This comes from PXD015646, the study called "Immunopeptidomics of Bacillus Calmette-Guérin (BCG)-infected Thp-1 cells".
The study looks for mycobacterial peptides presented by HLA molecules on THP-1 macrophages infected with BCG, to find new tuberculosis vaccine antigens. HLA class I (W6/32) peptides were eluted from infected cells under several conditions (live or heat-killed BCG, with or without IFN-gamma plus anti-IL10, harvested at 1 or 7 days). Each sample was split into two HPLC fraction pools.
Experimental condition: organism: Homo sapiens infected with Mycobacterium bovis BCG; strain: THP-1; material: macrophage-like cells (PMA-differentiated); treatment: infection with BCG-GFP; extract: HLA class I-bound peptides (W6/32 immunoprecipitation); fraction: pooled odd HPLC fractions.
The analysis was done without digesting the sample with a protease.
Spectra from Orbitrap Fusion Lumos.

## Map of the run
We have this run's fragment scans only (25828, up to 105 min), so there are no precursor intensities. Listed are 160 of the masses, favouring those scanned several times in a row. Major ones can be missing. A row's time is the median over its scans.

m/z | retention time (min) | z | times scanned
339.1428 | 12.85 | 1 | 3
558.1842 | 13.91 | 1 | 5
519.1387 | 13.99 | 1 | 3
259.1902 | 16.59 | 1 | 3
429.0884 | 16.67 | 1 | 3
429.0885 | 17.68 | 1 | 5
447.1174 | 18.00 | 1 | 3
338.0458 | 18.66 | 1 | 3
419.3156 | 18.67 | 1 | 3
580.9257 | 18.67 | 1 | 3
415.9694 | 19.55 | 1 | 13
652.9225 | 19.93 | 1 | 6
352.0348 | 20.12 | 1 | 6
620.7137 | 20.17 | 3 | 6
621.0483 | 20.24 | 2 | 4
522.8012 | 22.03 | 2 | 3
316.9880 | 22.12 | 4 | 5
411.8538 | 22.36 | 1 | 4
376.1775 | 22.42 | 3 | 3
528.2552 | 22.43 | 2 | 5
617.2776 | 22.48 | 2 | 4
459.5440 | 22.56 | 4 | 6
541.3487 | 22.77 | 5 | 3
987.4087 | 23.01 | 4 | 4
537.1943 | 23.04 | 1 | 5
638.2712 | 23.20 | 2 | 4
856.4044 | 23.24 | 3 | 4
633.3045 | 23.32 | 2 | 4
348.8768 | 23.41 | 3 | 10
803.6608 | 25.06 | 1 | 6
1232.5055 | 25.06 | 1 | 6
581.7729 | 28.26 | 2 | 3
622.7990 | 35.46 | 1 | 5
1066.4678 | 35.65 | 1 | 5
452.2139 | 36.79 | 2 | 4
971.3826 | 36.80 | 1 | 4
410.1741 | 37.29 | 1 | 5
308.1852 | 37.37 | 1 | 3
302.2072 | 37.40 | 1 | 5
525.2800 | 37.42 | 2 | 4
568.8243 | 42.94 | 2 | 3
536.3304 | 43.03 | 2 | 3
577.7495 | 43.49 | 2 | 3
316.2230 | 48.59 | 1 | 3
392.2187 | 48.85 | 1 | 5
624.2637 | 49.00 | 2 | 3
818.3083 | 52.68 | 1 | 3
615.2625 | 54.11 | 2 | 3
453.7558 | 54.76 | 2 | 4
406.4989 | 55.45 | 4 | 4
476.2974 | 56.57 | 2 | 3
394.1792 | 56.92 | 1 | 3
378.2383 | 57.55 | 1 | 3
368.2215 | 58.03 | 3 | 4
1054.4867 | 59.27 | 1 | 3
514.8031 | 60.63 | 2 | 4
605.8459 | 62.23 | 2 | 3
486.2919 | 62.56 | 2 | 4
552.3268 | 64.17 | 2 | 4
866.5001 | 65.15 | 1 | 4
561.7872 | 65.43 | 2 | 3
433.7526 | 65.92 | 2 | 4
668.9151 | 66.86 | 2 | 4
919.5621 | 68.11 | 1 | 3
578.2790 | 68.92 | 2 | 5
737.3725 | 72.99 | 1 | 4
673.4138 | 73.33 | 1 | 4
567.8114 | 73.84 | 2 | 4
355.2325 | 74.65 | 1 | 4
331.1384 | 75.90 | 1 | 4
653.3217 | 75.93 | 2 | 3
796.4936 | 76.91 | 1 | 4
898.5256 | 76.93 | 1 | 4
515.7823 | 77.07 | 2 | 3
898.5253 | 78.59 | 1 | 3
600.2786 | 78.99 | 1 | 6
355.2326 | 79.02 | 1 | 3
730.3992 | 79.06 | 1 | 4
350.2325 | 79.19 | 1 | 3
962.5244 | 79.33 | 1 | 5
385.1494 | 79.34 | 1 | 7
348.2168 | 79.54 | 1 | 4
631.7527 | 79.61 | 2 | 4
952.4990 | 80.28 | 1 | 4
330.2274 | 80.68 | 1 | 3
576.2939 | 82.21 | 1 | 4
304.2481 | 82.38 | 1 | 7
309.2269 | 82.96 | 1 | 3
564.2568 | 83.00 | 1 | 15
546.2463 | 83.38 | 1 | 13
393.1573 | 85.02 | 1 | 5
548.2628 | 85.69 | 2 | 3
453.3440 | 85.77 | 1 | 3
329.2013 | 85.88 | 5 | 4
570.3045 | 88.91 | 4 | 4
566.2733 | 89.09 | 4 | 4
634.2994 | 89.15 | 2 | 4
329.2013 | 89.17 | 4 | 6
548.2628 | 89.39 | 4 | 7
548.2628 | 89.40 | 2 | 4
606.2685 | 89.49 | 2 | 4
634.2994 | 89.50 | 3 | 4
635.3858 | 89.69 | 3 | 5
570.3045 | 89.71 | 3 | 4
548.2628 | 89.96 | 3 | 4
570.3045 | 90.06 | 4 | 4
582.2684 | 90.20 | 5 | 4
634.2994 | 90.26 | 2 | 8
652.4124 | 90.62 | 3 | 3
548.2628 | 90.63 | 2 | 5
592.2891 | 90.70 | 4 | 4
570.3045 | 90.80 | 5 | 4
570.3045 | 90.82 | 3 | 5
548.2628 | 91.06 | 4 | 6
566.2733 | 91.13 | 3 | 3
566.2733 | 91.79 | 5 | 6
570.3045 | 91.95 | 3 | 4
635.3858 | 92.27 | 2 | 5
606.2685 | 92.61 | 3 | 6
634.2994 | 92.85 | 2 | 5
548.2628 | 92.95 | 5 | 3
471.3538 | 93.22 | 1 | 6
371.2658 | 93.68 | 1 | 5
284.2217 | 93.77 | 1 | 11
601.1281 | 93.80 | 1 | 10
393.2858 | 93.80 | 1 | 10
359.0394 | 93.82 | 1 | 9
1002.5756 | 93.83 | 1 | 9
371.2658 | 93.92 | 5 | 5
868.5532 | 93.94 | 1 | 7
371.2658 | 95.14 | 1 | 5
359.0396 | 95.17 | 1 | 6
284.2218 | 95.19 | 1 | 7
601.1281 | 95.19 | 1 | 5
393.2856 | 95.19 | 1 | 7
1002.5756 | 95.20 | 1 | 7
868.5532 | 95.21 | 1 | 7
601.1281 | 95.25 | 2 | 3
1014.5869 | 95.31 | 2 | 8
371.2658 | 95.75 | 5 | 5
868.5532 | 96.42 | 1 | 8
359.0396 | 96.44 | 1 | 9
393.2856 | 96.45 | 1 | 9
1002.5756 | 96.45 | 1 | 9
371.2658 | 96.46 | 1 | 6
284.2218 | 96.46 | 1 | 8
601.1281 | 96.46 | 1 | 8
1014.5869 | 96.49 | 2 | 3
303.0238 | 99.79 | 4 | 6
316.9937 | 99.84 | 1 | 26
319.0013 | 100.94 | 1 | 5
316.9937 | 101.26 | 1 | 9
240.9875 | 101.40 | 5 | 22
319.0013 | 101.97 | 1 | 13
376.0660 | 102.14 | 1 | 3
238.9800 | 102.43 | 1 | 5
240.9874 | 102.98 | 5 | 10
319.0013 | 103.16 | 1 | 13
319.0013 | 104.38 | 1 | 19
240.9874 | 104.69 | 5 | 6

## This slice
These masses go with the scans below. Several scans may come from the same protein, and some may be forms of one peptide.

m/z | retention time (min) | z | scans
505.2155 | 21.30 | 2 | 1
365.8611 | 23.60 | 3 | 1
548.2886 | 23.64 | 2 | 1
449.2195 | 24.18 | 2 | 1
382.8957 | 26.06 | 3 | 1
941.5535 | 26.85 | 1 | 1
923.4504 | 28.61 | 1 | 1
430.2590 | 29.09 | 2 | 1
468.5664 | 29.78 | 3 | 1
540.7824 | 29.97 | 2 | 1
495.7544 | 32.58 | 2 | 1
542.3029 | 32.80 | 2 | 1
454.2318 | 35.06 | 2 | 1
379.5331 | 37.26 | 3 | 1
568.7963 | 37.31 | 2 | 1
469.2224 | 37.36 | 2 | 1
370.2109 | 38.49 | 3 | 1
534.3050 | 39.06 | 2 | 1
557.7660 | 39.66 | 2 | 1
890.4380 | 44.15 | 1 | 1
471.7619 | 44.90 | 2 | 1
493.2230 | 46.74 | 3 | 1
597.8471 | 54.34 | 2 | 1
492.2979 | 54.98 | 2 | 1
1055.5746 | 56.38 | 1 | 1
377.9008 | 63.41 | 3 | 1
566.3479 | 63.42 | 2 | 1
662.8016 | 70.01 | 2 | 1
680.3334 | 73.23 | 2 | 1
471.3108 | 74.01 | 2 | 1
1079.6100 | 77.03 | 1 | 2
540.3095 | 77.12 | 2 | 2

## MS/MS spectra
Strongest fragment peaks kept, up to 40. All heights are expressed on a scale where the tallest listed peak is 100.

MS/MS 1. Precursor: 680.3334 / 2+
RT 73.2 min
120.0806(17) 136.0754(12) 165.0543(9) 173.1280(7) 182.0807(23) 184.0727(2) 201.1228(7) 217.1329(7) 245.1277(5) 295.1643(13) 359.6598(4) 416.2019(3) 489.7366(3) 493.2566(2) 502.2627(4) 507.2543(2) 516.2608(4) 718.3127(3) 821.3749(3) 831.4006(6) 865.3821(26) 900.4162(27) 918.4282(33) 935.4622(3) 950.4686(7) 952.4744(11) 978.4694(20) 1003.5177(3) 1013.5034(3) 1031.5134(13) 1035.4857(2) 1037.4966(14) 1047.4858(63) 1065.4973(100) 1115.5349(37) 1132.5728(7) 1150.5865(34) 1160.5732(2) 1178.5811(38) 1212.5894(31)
Putative IDs: {"FPYARDDLSLY": "confident"}
Source protein: Uncharacterized protein C15orf39 (C15orf39, Q6ZRI6, Homo sapiens)
Fragment annotation: 1065.4973: b9 | 1047.4858: b9-H2O | 1178.5811: b10 | 1115.5349: y9 | 1150.5865: a10 | 1212.5894: y10 | 865.3821: b7 | 182.0807: y1 | 978.4694: b8 | 120.0806: F immonium | 1037.4966: a9 | 295.1643: y2 | 136.0754: Y immonium | 952.4744: y8 | 201.1228: LS internal | 173.1280: LS-CO internal | 950.4686: a8 | 217.1329: a2 | 245.1277: b2 | 718.3127: PYARDD internal | 489.7366: b8++ | 1160.5732: b10-H2O

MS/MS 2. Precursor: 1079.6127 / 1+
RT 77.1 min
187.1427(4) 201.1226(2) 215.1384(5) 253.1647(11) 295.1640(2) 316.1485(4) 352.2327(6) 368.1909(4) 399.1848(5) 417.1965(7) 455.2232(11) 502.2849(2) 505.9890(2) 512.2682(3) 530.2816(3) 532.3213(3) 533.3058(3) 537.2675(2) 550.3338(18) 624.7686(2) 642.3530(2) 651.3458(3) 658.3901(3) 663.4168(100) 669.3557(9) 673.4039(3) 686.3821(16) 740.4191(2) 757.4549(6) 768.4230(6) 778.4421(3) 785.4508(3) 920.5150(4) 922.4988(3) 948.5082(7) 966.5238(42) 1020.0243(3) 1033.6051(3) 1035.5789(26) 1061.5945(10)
Putative IDs: {"TLSDLRVYL": "confident"}
Source protein: Sulfiredoxin-1 (SRXN1, Q9BYN0, Homo sapiens)
Fragment annotation: 663.4168: y5 | 550.3338: y4 | 686.3821: b6 | 1061.5945: parent-H2O | 669.3557: b6-NH3 | 417.1965: b4 | 948.5082: b8 | 757.4549: a7 | 768.4230: b7-NH3 | 215.1384: b2 | 399.1848: b4-H2O | 920.5150: a8 | 187.1427: a2 | 316.1485: LSD internal | 533.3058: y4-NH3 | 512.2682: b5-H2O | 778.4421: y6 | 785.4508: b7 | 532.3213: y4-H2O | 530.2816: b5 | 658.3901: a6 | 201.1226: LS internal | 295.1640: y2 | 502.2849: a5

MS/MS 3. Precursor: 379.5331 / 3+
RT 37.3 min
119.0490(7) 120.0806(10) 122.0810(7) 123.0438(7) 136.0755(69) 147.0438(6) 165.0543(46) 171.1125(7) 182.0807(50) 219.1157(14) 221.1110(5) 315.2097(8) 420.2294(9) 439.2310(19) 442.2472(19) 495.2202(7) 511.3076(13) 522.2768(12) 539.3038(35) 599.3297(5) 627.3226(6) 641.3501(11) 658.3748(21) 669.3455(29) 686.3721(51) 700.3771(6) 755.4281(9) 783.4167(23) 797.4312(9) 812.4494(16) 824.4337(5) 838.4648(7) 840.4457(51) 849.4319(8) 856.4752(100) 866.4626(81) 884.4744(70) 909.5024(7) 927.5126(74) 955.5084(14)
Putative IDs: {"RPREFPTAY": "confident"}
Source protein: Protein THEMIS2 (THEMIS2, Q5TEJ8, Homo sapiens) (or a close relative)
Fragment annotation: 856.4752: a7 | 866.4626: b7-H2O | 927.5126: a8 | 884.4744: b7 | 136.0755: Y immonium | 686.3721: b5 | 182.0807: y1 | 539.3038: b4 | 669.3455: b5-NH3 | 783.4167: b6 | 658.3748: a5 | 955.5084: b8 | 511.3076: a4 | 522.2768: b4-NH3 | 120.0806: F immonium | 755.4281: a6 | 627.3226: PREFP internal

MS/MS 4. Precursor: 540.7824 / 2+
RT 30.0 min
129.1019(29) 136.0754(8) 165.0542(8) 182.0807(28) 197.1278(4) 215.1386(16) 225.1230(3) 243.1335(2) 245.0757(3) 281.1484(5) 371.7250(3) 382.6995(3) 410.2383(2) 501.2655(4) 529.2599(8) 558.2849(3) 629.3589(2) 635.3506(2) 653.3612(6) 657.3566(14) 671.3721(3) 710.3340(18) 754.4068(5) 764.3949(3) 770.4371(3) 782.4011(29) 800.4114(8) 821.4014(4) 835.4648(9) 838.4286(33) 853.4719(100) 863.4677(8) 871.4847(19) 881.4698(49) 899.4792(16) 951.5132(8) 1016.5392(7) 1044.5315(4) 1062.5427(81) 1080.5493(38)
Putative IDs: {"ELKGKDEVY": "confident"}
Source protein: Protein kinase C epsilon type (PRKCE, Q02156, Homo sapiens)
Fragment annotation: 881.4698: b8-H2O | 1080.5493: parent | 838.4286: y7 | 782.4011: b7-H2O | 182.0807: y1 | 871.4847: a8 | 710.3340: y6 | 215.1386: a2 | 899.4792: b8 | 800.4114: b7 | 136.0754: Y immonium | 951.5132: y8 | 653.3612: b6-H2O | 281.1484: y2 | 821.4014: y7-NH3 | 671.3721: b6 | 225.1230: b2-H2O | 243.1335: b2 | 410.2383: b4-H2O

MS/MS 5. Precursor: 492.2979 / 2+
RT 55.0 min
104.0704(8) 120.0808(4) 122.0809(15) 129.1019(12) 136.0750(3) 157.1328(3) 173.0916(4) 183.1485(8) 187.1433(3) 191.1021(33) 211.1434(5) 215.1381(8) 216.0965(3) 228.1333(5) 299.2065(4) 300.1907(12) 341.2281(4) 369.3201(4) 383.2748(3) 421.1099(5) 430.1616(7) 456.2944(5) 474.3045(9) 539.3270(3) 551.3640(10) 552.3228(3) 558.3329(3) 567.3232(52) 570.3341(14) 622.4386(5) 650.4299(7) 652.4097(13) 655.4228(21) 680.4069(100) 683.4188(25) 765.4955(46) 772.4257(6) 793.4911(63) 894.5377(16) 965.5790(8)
Putative IDs: {"RLAPEIITA": "fairly confident"}
Source protein: Inactive tyrosine-protein kinase PEAK1 (PEAK1, Q9H792, Homo sapiens)
Fragment annotation: 680.4069: b6 | 793.4911: b7 | 567.3232: b5 | 765.4955: a7 | 191.1021: y2 | 894.5377: b8 | 652.4097: a6 | 215.1381: IT internal | 173.0916: y2-H2O | 341.2281: b3 | 539.3270: a5 | 187.1433: IT-CO internal

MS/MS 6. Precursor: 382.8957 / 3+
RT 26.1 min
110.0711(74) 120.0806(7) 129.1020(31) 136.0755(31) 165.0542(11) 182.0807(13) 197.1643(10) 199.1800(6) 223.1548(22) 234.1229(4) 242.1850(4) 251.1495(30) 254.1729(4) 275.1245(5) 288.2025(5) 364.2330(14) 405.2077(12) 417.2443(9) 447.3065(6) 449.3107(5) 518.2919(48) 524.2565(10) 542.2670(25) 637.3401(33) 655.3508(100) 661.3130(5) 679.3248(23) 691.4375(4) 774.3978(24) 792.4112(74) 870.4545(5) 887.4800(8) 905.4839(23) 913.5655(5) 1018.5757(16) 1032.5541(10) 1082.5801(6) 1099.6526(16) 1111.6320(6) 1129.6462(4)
Putative IDs: {"KLLHHTERL": "confident"}
Source protein: Angiogenic factor with G patch and FHA domains 1 (AGGF1, Q8N302, Homo sapiens)
Fragment annotation: 655.3508: y5 | 792.4112: y6 | 110.0711: H immonium | 518.2919: y4 | 637.3401: y5-H2O | 251.1495: LH internal | 774.3978: y6-H2O | 905.4839: y7 | 223.1548: LH-CO internal | 1018.5757: y8 | 364.2330: LLH internal | 524.2565: HTER internal | 417.2443: y3 | 887.4800: y7-H2O | 288.2025: y2 | 275.1245: HH internal | 242.1850: b2

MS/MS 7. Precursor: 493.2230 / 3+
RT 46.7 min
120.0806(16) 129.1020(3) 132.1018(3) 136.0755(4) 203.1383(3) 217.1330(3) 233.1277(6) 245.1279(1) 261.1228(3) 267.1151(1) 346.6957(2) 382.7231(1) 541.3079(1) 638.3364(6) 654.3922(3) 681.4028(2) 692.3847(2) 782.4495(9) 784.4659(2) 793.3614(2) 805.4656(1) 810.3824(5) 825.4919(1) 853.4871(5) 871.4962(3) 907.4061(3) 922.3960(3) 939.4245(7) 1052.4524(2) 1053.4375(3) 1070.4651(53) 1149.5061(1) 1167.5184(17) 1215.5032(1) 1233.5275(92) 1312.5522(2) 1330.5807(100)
Putative IDs: {"FPYMEGDRGSRY": "confident"}
Source protein: Histone-lysine N-methyltransferase NSD2 (NSD2, O96028, Homo sapiens)
Fragment annotation: 1330.5807: y11 | 1233.5275: y10 | 1070.4651: y9 | 120.0806: F immonium | 939.4245: y8 | 638.3364: y5 | 233.1277: PY-CO internal | 810.3824: y7 | 136.0755: Y immonium | 217.1330: a2 | 922.3960: y8-NH3 | 1053.4375: b9 | 261.1228: PY internal | 1052.4524: y9-H2O | 793.3614: y7-NH3 | 245.1279: b2

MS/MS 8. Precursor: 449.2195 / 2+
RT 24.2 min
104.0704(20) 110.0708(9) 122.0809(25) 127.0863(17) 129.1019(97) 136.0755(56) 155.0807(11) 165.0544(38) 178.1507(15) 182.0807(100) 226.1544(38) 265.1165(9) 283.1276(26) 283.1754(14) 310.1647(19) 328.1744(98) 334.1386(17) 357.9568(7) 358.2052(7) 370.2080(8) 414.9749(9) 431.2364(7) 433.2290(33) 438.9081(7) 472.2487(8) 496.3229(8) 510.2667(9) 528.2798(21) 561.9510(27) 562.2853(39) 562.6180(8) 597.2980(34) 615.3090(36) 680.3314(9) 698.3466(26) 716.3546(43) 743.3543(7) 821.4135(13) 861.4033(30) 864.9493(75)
Putative IDs: {"GPKSTGSTY": "confident"}
Source protein: Zinc finger protein 318 (ZNF318, Q5VUA4, Homo sapiens)
Fragment annotation: 182.0807: y1 | 136.0755: Y immonium | 716.3546: b8 | 615.3090: b7 | 597.2980: b7-H2O | 698.3466: b8-H2O | 283.1276: y2 | 528.2798: b6 | 127.0863: a2 | 283.1754: b3 | 155.0807: b2 | 265.1165: y2-H2O | 510.2667: b6-H2O | 370.2080: b4 | 743.3543: y7

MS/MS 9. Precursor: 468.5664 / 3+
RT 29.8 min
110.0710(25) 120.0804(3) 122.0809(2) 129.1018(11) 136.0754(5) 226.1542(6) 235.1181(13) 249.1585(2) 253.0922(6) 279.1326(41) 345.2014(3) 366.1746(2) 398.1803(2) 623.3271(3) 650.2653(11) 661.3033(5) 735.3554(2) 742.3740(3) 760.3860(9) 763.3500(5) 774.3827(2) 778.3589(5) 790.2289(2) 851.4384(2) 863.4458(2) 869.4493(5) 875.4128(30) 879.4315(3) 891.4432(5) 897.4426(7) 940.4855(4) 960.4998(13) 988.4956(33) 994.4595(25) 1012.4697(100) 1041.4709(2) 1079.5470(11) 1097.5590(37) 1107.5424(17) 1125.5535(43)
Putative IDs: {"HPKPYHHDLPY": "confident"}
Source protein: F-box only protein 46 (FBXO46, Q6PJ61, Homo sapiens)
Fragment annotation: 1012.4697: b8 | 1125.5535: b9 | 279.1326: y2 | 1097.5590: a9 | 994.4595: b8-H2O | 110.0710: H immonium | 1107.5424: b9-H2O | 235.1181: b2 | 650.2653: PYHHD internal | 760.3860: b6 | 897.4426: b7 | 253.0922: HD internal | 226.1542: PK internal | 763.3500: y6-H2O | 869.4493: a7 | 136.0754: Y immonium | 879.4315: b7-H2O | 623.3271: b5 | 742.3740: b6-H2O | 345.2014: b3-H2O | 398.1803: PYH internal | 366.1746: HDL internal | 1041.4709: y8

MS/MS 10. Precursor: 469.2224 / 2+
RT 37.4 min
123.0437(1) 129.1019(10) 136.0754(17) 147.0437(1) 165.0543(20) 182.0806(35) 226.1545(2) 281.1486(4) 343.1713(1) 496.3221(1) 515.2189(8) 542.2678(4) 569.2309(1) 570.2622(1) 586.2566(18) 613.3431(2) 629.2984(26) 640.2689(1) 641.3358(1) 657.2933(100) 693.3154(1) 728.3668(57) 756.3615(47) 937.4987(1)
Putative IDs: {"DARGDAAVY": "confident"}
Source protein: Kelch repeat and BTB domain-containing protein 11 (KBTBD11, O94819, Homo sapiens)
Fragment annotation: 657.2933: b7 | 728.3668: a8 | 756.3615: b8 | 182.0806: y1 | 629.2984: a7 | 586.2566: b6 | 136.0754: Y immonium | 515.2189: b5 | 281.1486: y2 | 343.1713: b3 | 569.2309: b6-NH3 | 640.2689: b7-NH3

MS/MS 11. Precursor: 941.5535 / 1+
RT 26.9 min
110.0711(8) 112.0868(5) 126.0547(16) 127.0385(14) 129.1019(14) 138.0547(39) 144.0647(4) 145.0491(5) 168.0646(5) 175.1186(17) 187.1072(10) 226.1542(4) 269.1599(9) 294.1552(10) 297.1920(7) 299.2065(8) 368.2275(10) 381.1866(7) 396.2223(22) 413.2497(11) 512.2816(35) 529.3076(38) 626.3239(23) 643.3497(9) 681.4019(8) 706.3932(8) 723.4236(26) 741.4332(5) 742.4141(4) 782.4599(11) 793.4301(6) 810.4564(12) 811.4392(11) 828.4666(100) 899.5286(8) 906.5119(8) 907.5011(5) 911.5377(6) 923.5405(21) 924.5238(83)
Putative IDs: {"KAVNPGRSL": "confident"}
Source protein: Bifunctional apoptosis regulator (BFAR, Q9NZS9, Homo sapiens)
Fragment annotation: 924.5238: parent-NH3 | 529.3076: y5 | 512.2816: y5-NH3 | 723.4236: b7 | 626.3239: y6-NH3 | 396.2223: b4-NH3 | 923.5405: parent-H2O | 810.4564: b8 | 782.4599: a8 | 413.2497: b4 | 643.3497: y6 | 706.3932: b7-NH3 | 299.2065: b3 | 793.4301: b8-NH3 | 112.0868: R-NH3 immonium | 742.4141: y7

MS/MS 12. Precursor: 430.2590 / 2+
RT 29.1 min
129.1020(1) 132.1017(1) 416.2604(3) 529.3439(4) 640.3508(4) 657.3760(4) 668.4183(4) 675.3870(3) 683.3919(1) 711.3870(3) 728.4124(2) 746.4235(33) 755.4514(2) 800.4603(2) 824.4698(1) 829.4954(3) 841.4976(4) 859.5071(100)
Putative IDs: {"SSRLGRAL": "fairly confident"}
Source protein: E3 ubiquitin-protein ligase HUWE1 (HUWE1, Q7Z6Z7, Homo sapiens)
Fragment annotation: 859.5071: parent | 529.3439: y5 | 668.4183: y6-NH3 | 640.3508: b6-NH3 | 657.3760: b6 | 416.2604: y4 | 711.3870: b7-NH3 | 755.4514: y7-NH3 | 728.4124: b7 | 132.1017: y1

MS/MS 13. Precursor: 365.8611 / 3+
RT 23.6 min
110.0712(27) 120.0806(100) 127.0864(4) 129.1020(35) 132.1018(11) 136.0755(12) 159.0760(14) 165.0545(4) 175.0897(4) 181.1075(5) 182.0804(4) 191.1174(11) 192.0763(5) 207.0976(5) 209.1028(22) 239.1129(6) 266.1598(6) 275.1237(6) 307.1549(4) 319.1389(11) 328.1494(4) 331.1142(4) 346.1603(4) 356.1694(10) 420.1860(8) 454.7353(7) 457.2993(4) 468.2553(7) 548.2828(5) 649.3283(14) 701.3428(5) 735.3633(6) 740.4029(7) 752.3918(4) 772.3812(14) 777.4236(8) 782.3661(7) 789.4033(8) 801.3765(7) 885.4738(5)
Putative IDs: {"FAHHKNQTL": "fairly confident"}
Source protein: Origin recognition complex subunit 4 (ORC4, O43929, Homo sapiens)
Fragment annotation: 120.0806: F immonium | 110.0712: H immonium | 191.1174: a2 | 132.1018: y1 | 356.1694: b3 | 740.4029: y6 | 735.3633: b6 | 346.1603: AHH internal
Another precursor seems to contribute: DAMKTKTHY [z=3] - 182.0804: y1 | 319.1389: y2 | 420.1860: y3 | 548.2828: y4 | 649.3283: y5 | 777.4236: y6

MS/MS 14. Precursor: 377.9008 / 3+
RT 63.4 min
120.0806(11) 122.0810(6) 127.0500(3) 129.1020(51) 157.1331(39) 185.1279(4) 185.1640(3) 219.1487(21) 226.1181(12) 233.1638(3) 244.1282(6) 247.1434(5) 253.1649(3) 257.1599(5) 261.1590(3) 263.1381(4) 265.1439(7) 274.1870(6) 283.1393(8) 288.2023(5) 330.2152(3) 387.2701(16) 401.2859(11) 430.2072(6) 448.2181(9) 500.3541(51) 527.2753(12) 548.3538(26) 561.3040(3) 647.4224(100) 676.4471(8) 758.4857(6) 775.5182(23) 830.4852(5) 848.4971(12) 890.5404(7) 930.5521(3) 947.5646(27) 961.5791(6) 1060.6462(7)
Putative IDs: {"ALGDKFLLRV": "confident"}
Source protein: Myosin-binding protein H (MYBPH, Q13203, Homo sapiens)
Fragment annotation: 647.4224: y5 | 500.3541: y4 | 157.1331: a2 | 947.5646: y8 | 775.5182: y6 | 387.2701: y3 | 120.0806: F immonium | 448.2181: GDKF internal | 1060.6462: y9 | 890.5404: y7 | 758.4857: y6-NH3 | 274.1870: y2 | 244.1282: DK internal | 257.1599: y2-NH3 | 185.1279: b2 | 261.1590: FL internal | 233.1638: FL-CO internal

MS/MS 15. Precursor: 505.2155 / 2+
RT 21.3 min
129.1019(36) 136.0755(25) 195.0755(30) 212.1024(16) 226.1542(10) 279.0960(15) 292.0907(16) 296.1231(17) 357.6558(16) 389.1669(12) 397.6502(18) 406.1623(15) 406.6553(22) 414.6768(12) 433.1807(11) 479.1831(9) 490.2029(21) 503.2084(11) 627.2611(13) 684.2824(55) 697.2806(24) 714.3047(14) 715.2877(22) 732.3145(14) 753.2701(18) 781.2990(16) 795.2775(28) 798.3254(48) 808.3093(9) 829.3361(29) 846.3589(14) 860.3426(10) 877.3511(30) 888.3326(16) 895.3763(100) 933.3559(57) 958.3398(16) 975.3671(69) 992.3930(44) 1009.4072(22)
Putative IDs: {"NPNGHGHNY": "confident"}
Source protein: 6-pyruvoyl tetrahydrobiopterin synthase (PTS, Q03393, Homo sapiens)
Fragment annotation: 895.3763: y8 | 684.2824: y6 | 798.3254: y7 | 195.0755: b2-NH3 | 136.0755: Y immonium | 697.2806: b7-NH3 | 490.2029: y4 | 296.1231: y2 | 212.1024: b2 | 357.6558: b7++ | 781.2990: y7-NH3 | 279.0960: y2-NH3 | 406.1623: b8-NH3++ | 714.3047: b7 | 627.2611: y5 | 389.1669: GHGH internal | 414.6768: b8++ | 433.1807: y3

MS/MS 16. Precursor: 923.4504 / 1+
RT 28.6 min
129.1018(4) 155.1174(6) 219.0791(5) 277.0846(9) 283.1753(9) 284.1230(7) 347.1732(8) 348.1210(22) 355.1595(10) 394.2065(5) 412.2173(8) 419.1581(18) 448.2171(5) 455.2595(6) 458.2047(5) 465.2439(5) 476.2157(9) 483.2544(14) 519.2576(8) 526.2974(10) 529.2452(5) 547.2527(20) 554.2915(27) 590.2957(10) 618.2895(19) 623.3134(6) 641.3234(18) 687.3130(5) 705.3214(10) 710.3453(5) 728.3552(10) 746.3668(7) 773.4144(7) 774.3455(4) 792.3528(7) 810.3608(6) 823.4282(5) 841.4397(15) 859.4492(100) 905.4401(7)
Putative IDs: {"KAM[+15.9949]EAASSL": "confident"}
Source protein: Histone-lysine N-methyltransferase NSD2 (NSD2, O96028, Homo sapiens)
Fragment annotation: 859.4492: parent-CH4SO | 554.2915: b6-CH4SO | 348.1210: AM[+15.9949]E internal | 547.2527: b5 | 618.2895: b6 | 419.1581: AM[+15.9949]EA internal | 641.3234: b7-CH4SO | 483.2544: b5-CH4SO | 705.3214: b7 | 590.2957: a6 | 728.3552: b8-CH4SO | 476.2157: b4 | 283.1753: b3-CH4SO | 519.2576: a5 | 412.2173: b4-CH4SO | 347.1732: b3 | 792.3528: b8 | 905.4401: parent-H2O | 529.2452: b5-H2O | 687.3130: b7-H2O | 458.2047: b4-H2O | 774.3455: b8-H2O

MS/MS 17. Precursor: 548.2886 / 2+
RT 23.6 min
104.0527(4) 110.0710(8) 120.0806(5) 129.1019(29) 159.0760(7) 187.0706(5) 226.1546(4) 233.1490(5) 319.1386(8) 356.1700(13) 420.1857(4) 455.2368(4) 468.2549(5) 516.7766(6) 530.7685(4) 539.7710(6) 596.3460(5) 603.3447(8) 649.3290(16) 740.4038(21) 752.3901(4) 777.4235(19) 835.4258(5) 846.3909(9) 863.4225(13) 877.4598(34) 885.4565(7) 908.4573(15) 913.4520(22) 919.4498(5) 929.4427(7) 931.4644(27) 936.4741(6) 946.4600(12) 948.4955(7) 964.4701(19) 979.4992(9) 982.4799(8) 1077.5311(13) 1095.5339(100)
Putative IDs: {"FAHHKNQTL": "confident"}
Source protein: Origin recognition complex subunit 4 (ORC4, O43929, Homo sapiens)
Fragment annotation: 877.4598: y7 | 931.4644: y8-NH3 | 740.4038: y6 | 964.4701: b8 | 356.1700: b3 | 863.4225: b7 | 946.4600: b8-H2O | 846.3909: b7-NH3 | 603.3447: y5 | 110.0710: H immonium | 948.4955: y8 | 936.4741: a8 | 539.7710: parent-NH3++ | 835.4258: a7 | 233.1490: y2 | 120.0806: F immonium
Another precursor seems to contribute: DAMKTKTHY [z=2] - 187.0706: b2 | 319.1386: y2 | 420.1857: y3 | 649.3290: y5 | 777.4235: y6 | 908.4573: y7 | 913.4520: b8 | 979.4992: y8

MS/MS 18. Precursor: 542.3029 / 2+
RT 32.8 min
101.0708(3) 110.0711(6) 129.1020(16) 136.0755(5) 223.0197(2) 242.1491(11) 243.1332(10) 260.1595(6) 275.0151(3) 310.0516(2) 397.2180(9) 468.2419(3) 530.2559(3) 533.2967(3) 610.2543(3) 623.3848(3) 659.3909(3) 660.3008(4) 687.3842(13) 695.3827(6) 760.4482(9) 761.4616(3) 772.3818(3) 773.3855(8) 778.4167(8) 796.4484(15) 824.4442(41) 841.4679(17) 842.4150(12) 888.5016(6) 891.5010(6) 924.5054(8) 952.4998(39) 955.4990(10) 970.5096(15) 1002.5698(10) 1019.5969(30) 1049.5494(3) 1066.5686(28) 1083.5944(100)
Putative IDs: {"KLM[+15.9949]GQIHQL": "confident"}
Source protein: Golgin subfamily A member 5 (GOLGA5, Q8TBA6, Homo sapiens)
Fragment annotation: 1083.5944: parent | 824.4442: b7 | 952.4998: b8 | 796.4484: a7 | 687.3842: b6 | 842.4150: y7 | 242.1491: y2-H2O | 243.1332: y2-NH3 | 955.4990: y8 | 397.2180: y3 | 760.4482: b7-CH4SO | 778.4167: y7-CH4SO | 924.5054: a8 | 260.1595: y2 | 888.5016: b8-CH4SO | 110.0711: H immonium | 695.3827: y6 | 891.5010: y8-CH4SO | 533.2967: parent-H2O++ | 101.0708: Q immonium | 623.3848: b6-CH4SO | 659.3909: a6 | 468.2419: b8-NH3++

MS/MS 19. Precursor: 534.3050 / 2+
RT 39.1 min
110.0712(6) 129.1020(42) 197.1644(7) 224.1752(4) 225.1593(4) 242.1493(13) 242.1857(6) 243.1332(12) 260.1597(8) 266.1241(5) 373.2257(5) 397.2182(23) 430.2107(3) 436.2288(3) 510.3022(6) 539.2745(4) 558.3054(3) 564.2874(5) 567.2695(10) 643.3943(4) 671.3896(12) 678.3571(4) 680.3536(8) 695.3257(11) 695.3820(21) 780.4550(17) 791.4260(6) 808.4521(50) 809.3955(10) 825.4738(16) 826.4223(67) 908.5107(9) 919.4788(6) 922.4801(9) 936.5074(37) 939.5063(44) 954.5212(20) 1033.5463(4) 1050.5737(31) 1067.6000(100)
Relative to scan 18, this peptide measures about 16.00 Da lighter. Recurring here: scan 18's y2, y3 and y6. Moved by the same mass: that scan's b6 to 671.3896, b7 to 808.4521, b8 to 936.5074, y7 to 826.4223, y8 to 939.5063.
Putative IDs: {"KLMGQIHQL": "confident"}
Source protein: Golgin subfamily A member 5 (GOLGA5, Q8TBA6, Homo sapiens)
Fragment annotation: 1067.6000: parent | 826.4223: y7 | 808.4521: b7 | 939.5063: y8 | 936.5074: b8 | 397.2182: y3 | 695.3820: y6 | 780.4550: a7 | 242.1493: y2-H2O | 671.3896: b6 | 243.1332: y2-NH3 | 809.3955: y7-NH3 | 908.5107: a8 | 922.4801: y8-NH3 | 260.1597: y2 | 791.4260: b7-NH3 | 242.1857: b2 | 919.4788: b8-NH3 | 510.3022: y4 | 110.0712: H immonium | 266.1241: HQ internal | 373.2257: b3 | 643.3943: a6 | 224.1752: b2-H2O | 225.1593: b2-NH3 | 678.3571: y6-NH3 | 430.2107: LMGQ internal | 436.2288: GQIH internal | 558.3054: b5

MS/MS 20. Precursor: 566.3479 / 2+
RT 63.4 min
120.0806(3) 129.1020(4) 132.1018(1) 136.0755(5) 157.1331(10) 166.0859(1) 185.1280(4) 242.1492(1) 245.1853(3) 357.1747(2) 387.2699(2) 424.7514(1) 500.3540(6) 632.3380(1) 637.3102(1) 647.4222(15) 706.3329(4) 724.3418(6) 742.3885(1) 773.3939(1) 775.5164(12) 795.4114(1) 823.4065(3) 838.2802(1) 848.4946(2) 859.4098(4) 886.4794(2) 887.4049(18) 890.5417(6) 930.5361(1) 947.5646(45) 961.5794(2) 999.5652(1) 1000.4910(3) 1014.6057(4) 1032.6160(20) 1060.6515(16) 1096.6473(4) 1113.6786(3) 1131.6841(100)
The same neutral mass as scan 14, at another charge and at about the same time. Shared peaks include that scan's b2, y3, y4, y5, y6, y7, y8 and y9.
Putative IDs: {"ALGDKFLLRV": "confident"}
Source protein: Myosin-binding protein H (MYBPH, Q13203, Homo sapiens)
Fragment annotation: 1131.6841: parent | 947.5646: y8 | 1060.6515: y9 | 647.4222: y5 | 775.5164: y6 | 157.1331: a2 | 500.3540: y4 | 890.5417: y7 | 185.1280: b2 | 1014.6057: b9 | 120.0806: F immonium | 387.2699: y3 | 357.1747: b4 | 242.1492: b3 | 632.3380: b6 | 930.5361: y8-NH3

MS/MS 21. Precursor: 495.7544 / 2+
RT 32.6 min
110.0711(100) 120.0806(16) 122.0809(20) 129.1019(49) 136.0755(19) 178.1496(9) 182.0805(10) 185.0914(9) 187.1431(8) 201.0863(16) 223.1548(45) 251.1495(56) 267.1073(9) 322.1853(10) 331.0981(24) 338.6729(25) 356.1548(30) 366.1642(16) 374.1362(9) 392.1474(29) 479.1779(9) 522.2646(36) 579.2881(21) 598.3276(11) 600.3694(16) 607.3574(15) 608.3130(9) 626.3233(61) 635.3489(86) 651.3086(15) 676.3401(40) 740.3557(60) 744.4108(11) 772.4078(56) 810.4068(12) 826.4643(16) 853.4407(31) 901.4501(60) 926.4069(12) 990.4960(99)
Putative IDs: {"HLEAAIHEA": "confident"}
Source protein: Methyl-CpG-binding domain protein 5 (MBD5, Q9P267, Homo sapiens)
Fragment annotation: 110.0711: H immonium | 990.4960: parent | 635.3489: b6 | 901.4501: b8 | 740.3557: y7 | 772.4078: b7 | 251.1495: b2 | 223.1548: a2 | 522.2646: b5 | 853.4407: y8 | 356.1548: y3 | 201.0863: y2-H2O | 607.3574: a6 | 744.4108: a7 | 322.1853: AIH internal | 267.1073: HE internal

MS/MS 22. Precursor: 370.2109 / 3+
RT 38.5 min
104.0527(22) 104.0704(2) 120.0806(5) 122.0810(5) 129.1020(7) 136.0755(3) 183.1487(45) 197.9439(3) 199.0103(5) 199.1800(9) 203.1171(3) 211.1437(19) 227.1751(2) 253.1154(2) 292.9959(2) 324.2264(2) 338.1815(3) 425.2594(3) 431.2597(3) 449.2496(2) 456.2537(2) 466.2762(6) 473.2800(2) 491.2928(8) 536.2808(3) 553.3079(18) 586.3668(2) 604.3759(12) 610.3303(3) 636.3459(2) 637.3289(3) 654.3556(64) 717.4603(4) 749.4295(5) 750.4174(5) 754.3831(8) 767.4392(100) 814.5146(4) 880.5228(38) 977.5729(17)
Putative IDs: {"MPIITSKRY": "confident"}
Source protein: tRNA-splicing endonuclease subunit Sen2 (TSEN2, Q8NCE0, Homo sapiens)
Fragment annotation: 767.4392: y6 | 654.3556: y5 | 183.1487: PI-CO internal | 880.5228: y7 | 104.0527: M immonium | 211.1437: PI internal | 553.3079: y4 | 977.5729: y8 | 199.1800: II-CO internal | 466.2762: y3 | 749.4295: y6-H2O | 750.4174: y6-NH3 | 338.1815: y2 | 637.3289: y5-NH3 | 136.0755: Y immonium | 536.2808: y4-NH3 | 324.2264: PII internal | 227.1751: II internal | 636.3459: y5-H2O | 449.2496: y3-NH3 | 473.2800: TSKR internal

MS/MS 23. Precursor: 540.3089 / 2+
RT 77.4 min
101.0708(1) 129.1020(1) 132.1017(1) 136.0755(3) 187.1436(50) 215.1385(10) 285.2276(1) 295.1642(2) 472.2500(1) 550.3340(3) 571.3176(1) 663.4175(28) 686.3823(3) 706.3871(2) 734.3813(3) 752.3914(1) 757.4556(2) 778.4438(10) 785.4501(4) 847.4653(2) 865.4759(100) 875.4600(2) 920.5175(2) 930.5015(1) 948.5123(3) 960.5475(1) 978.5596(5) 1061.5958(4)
The same neutral mass as scan 2, in a different charge state and at about the same time. Recurring here: that scan's b2, b6, b7, b8, y2, y4, y5 and y6.
Putative IDs: {"TLSDLRVYL": "confident"}
Source protein: Sulfiredoxin-1 (SRXN1, Q9BYN0, Homo sapiens)
Fragment annotation: 865.4759: y7 | 187.1436: a2 | 663.4175: y5 | 778.4438: y6 | 215.1385: b2 | 978.5596: y8 | 785.4501: b7 | 948.5123: b8 | 136.0755: Y immonium | 550.3340: y4 | 686.3823: b6 | 847.4653: y7-H2O | 920.5175: a8 | 757.4556: a7 | 295.1642: y2 | 960.5475: y8-H2O | 132.1017: y1 | 930.5015: b8-H2O | 472.2500: SDLR internal

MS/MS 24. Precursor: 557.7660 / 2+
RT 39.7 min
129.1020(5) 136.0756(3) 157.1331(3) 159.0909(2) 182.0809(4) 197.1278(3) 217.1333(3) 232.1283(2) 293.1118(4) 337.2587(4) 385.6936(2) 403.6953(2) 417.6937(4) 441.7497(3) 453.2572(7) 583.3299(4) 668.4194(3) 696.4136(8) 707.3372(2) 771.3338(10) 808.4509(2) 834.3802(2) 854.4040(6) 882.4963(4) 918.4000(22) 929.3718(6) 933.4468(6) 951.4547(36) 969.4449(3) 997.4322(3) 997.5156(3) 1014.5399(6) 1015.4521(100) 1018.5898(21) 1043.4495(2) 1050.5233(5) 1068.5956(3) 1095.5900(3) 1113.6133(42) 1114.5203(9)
Putative IDs: {"VPFKQGM[+15.9949]EY": "confident"}
Source protein: Acylamino-acid-releasing enzyme (APEH, P13798, Homo sapiens)
Fragment annotation: 1015.4521: y8 | 951.4547: y8-CH4SO | 918.4000: y7 | 771.3338: y6 | 1114.5203: parent | 854.4040: y7-CH4SO | 933.4468: b8 | 182.0809: y1 | 293.1118: y2-H2O | 136.0756: Y immonium | 197.1278: b2 | 707.3372: y6-CH4SO

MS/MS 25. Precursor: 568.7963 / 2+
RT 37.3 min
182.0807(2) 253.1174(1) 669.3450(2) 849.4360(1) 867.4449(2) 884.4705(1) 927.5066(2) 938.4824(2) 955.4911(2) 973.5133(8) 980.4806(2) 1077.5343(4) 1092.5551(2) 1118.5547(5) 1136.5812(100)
Putative IDs: {"RPREFPTAY": "fairly confident"}
Source protein: Protein THEMIS2 (THEMIS2, Q5TEJ8, Homo sapiens) (or a close relative)
Fragment annotation: 1136.5812: parent | 980.4806: y8 | 182.0807: y1 | 669.3450: b5-NH3 | 867.4449: b7-NH3 | 938.4824: b8-NH3 | 884.4705: b7 | 253.1174: y2

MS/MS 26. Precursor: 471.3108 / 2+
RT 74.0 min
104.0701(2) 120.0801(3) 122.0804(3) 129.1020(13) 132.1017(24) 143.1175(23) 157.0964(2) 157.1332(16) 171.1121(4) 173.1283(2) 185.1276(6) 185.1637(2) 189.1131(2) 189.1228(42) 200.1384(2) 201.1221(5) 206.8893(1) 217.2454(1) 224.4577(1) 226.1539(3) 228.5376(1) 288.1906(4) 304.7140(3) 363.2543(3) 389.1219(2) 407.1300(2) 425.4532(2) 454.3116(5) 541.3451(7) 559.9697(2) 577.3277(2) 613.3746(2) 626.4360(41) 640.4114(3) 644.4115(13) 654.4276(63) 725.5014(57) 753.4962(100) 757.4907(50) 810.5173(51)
Putative IDs: {"ALLRSLVGL": "confident"}
Source protein: Protein AATF (AATF, Q9NY61, Homo sapiens)
Fragment annotation: 753.4962: b7 | 654.4276: b6 | 725.5014: a7 | 810.5173: b8 | 757.4907: y7 | 189.1228: y2 | 626.4360: a6 | 132.1017: y1 | 157.1332: a2 | 644.4115: y6 | 129.1020: VG-CO internal | 541.3451: b5 | 185.1276: b2 | 454.3116: b4 | 201.1221: SL internal | 171.1121: y2-H2O | 288.1906: y3 | 157.0964: VG internal | 173.1283: SL-CO internal

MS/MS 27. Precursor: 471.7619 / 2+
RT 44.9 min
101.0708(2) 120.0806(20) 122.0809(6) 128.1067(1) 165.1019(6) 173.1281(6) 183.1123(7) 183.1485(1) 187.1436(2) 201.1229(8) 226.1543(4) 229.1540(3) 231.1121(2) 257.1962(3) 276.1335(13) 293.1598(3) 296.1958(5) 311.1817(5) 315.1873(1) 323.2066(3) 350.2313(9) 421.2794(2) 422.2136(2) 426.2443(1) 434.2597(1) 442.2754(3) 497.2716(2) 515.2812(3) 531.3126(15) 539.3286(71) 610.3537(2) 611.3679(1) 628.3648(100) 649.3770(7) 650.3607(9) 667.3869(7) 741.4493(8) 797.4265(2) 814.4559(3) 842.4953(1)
Putative IDs: {"GAFQPGRPL": "confident"}
Source protein: Protein THEMIS2 (THEMIS2, Q5TEJ8, Homo sapiens)
Fragment annotation: 539.3286: y5 | 120.0806: F immonium | 276.1335: b3 | 650.3607: y6-NH3 | 667.3869: y6 | 311.1817: PGR internal | 229.1540: y2 | 442.2754: y4 | 814.4559: y7 | 101.0708: a2 | 797.4265: y7-NH3

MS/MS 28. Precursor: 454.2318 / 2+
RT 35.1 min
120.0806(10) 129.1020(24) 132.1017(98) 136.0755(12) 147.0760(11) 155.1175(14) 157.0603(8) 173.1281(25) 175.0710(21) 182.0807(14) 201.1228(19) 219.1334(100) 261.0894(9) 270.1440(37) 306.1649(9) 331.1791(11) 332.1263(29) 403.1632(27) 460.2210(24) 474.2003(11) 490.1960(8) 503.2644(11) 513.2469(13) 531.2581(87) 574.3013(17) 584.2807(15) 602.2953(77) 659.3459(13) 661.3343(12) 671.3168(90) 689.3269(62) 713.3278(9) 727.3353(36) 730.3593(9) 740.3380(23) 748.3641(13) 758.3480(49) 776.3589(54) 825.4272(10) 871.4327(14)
Against scan 16, this peptide measures about 15.99 Da lighter. Moved by the same mass: scan 16's b3 to 331.1791, b4 to 460.2210, b5 to 531.2581, b6 to 602.2953, b7 to 689.3269.
Putative IDs: {"KAMEAASSL": "confident"}
Source protein: Histone-lysine N-methyltransferase NSD2 (NSD2, O96028, Homo sapiens)
Fragment annotation: 219.1334: y2 | 132.1017: y1 | 671.3168: b7-H2O | 531.2581: b5 | 602.2953: b6 | 689.3269: b7 | 776.3589: b8 | 758.3480: b8-H2O | 332.1263: AME internal | 403.1632: AMEA internal | 460.2210: b4 | 175.0710: SS internal | 201.1228: y2-H2O | 574.3013: a6 | 584.2807: b6-H2O | 513.2469: b5-H2O | 748.3641: a8 | 661.3343: a7 | 331.1791: b3 | 503.2644: a5 | 147.0760: SS-CO internal | 261.0894: ME internal | 306.1649: y3 | 157.0603: SS-H2O internal

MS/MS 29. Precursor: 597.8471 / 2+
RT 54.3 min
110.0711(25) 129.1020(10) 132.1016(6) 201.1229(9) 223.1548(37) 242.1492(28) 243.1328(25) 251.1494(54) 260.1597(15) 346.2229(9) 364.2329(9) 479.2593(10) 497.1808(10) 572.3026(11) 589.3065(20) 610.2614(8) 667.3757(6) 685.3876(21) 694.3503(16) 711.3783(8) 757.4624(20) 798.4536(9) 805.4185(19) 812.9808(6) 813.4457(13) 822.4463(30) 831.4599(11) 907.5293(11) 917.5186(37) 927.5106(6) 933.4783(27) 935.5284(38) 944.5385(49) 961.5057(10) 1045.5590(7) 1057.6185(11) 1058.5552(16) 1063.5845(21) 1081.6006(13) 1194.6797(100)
Putative IDs: {"HLIDTNKIQL": "confident"}
Source protein: Dedicator of cytokinesis protein 10 (DOCK10, Q96BY6, Homo sapiens)
Fragment annotation: 1194.6797: parent | 251.1494: b2 | 944.5385: y8 | 935.5284: b8 | 917.5186: b8-H2O | 223.1548: a2 | 822.4463: b7 | 242.1492: y2-H2O | 243.1328: y2-NH3 | 110.0711: H immonium | 1063.5845: b9 | 805.4185: b7-NH3 | 694.3503: b6 | 260.1597: y2 | 813.4457: y7-H2O | 907.5293: a8 | 1057.6185: y9 | 831.4599: y7 | 479.2593: b4 | 364.2329: b3 | 346.2229: b3-H2O | 927.5106: y8-NH3 | 132.1016: y1

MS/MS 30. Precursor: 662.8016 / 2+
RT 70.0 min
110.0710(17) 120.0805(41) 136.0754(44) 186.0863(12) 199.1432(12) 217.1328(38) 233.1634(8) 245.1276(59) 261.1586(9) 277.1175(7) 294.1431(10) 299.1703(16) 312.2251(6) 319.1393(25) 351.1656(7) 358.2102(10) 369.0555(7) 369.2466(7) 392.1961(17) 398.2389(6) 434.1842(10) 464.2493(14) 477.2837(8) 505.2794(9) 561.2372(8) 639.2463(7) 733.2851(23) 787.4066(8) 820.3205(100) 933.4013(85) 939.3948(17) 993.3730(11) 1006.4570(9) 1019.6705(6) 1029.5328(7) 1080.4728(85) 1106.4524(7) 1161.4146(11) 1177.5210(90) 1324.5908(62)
Putative IDs: {"FPFLSGDNQHY": "confident"}
Source protein: E3 SUMO-protein ligase PIAS1 (PIAS1, O75925, Homo sapiens)
Fragment annotation: 820.3205: y7 | 1177.5210: y10 | 1080.4728: y9 | 933.4013: y8 | 1324.5908: parent | 245.1276: b2 | 136.0754: Y immonium | 120.0805: F immonium | 217.1328: a2 | 319.1393: y2 | 733.2851: y6 | 392.1961: b3 | 110.0710: H immonium | 358.2102: PFL internal | 1006.4570: b9 | 261.1586: FL internal | 505.2794: b4 | 477.2837: a4 | 233.1634: FL-CO internal | 561.2372: y4

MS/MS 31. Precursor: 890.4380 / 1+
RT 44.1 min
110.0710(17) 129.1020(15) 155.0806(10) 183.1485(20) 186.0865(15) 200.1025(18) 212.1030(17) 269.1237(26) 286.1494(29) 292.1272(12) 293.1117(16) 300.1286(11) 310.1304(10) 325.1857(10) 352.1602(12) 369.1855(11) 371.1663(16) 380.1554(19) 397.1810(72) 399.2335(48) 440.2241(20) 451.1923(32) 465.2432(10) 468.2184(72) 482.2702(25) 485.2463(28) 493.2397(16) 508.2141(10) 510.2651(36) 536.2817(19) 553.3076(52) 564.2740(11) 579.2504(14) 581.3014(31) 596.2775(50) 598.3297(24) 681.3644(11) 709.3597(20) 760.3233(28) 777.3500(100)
Putative IDs: {"LPGGGQAQY": "confident"}
Source protein: Quinone oxidoreductase PIG3 (TP53I3, Q53FA7, Homo sapiens)
Fragment annotation: 777.3500: y8 | 397.1810: PGGGQ internal | 468.2184: PGGGQA internal | 553.3076: a7 | 510.2651: b6 | 581.3014: b7 | 760.3233: y8-NH3 | 269.1237: PGGG internal | 482.2702: a6 | 709.3597: b8 | 183.1485: a2 | 212.1030: PGG internal | 493.2397: b6-NH3 | 292.1272: y2-H2O | 564.2740: b7-NH3 | 300.1286: GGGQ internal | 681.3644: a8 | 325.1857: b4

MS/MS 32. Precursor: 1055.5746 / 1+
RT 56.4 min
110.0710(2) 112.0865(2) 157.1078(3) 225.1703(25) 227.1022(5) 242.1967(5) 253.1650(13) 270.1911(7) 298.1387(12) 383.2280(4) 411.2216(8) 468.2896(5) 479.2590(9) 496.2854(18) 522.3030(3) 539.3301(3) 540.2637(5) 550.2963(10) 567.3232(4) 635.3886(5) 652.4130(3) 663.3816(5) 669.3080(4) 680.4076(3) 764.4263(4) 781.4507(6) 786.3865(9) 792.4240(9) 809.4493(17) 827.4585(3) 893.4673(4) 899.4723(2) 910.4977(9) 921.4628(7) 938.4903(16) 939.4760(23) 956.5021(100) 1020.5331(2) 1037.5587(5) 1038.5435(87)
Putative IDs: {"RLPEAIEEV": "confident"}
Source protein: Glyoxylate reductase/hydroxypyruvate reductase (GRHPR, Q9UBQ7, Homo sapiens)
Fragment annotation: 1038.5435: parent-NH3 | 496.2854: b4 | 809.4493: b7 | 938.4903: b8 | 298.1387: PEA internal | 550.2963: b5-NH3 | 479.2590: b4-NH3 | 786.3865: y7 | 910.4977: a8 | 792.4240: b7-NH3 | 411.2216: LPEA internal | 921.4628: b8-NH3 | 270.1911: b2 | 781.4507: a7 | 242.1967: a2 | 227.1022: PE internal | 468.2896: a4 | 663.3816: b6-NH3 | 1037.5587: parent-H2O | 540.2637: PEAIE internal | 567.3232: b5 | 669.3080: PEAIEE internal | 680.4076: b6 | 652.4130: a6 | 539.3301: a5 | 899.4723: y8 | 112.0865: R-NH3 immonium

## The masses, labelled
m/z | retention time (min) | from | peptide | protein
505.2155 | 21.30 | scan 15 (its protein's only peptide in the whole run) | NPNGHGHNY | PTS (rests on one peptide)
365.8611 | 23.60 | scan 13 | FAHHKNQTL | ORC4
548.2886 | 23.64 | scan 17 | FAHHKNQTL | ORC4
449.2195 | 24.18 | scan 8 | GPKSTGSTY | ZNF318
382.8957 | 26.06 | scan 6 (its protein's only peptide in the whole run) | KLLHHTERL | AGGF1 (rests on one peptide)
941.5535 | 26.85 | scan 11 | KAVNPGRSL | BFAR
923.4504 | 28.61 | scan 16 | KAM[+15.9949]EAASSL | NSD2
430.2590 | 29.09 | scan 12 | SSRLGRAL | HUWE1
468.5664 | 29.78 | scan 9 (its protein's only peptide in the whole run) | HPKPYHHDLPY | FBXO46 (rests on one peptide)
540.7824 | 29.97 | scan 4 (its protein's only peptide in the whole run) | ELKGKDEVY | PRKCE (rests on one peptide)
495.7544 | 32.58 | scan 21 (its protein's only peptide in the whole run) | HLEAAIHEA | MBD5 (rests on one peptide)
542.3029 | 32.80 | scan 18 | KLM[+15.9949]GQIHQL | GOLGA5
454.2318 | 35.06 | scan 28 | KAMEAASSL | NSD2
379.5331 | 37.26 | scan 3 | RPREFPTAY | THEMIS2 (or a close relative)
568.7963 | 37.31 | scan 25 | RPREFPTAY | THEMIS2 (or a close relative)
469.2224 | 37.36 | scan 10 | DARGDAAVY | KBTBD11
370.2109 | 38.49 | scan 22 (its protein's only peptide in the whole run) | MPIITSKRY | TSEN2 (rests on one peptide)
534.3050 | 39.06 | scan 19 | KLMGQIHQL | GOLGA5
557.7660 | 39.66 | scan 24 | VPFKQGM[+15.9949]EY | APEH
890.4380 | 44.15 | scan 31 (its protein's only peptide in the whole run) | LPGGGQAQY | TP53I3 (rests on one peptide)
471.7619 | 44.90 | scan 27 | GAFQPGRPL | THEMIS2
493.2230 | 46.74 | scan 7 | FPYMEGDRGSRY | NSD2
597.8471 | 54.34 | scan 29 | HLIDTNKIQL | DOCK10
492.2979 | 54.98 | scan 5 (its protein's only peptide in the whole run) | RLAPEIITA | PEAK1 (rests on one peptide)
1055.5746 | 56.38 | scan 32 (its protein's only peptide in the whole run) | RLPEAIEEV | GRHPR (rests on one peptide)
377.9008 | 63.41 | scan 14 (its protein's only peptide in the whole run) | ALGDKFLLRV | MYBPH (rests on one peptide)
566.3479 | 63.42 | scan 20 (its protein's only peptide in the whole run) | ALGDKFLLRV | MYBPH (rests on one peptide)
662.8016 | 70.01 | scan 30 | FPFLSGDNQHY | PIAS1
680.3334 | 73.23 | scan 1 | FPYARDDLSLY | C15orf39
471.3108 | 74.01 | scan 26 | ALLRSLVGL | AATF
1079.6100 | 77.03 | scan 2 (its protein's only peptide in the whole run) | TLSDLRVYL | SRXN1 (rests on one peptide)
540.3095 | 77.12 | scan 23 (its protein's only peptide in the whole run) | TLSDLRVYL | SRXN1 (rests on one peptide)

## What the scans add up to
- Scans 3, 25 and 27: 2 peptides of Protein THEMIS2 (THEMIS2, Q5TEJ8, Homo sapiens). These scans cover residues 327-335 and 339-347 of its 643 residues. 1 of the peptides could also come from a close relative.
- Scans 7, 16 and 28: 2 peptides of Histone-lysine N-methyltransferase NSD2 (NSD2, O96028, Homo sapiens). These scans cover residues 573-581 and 937-948 of its 1365 residues.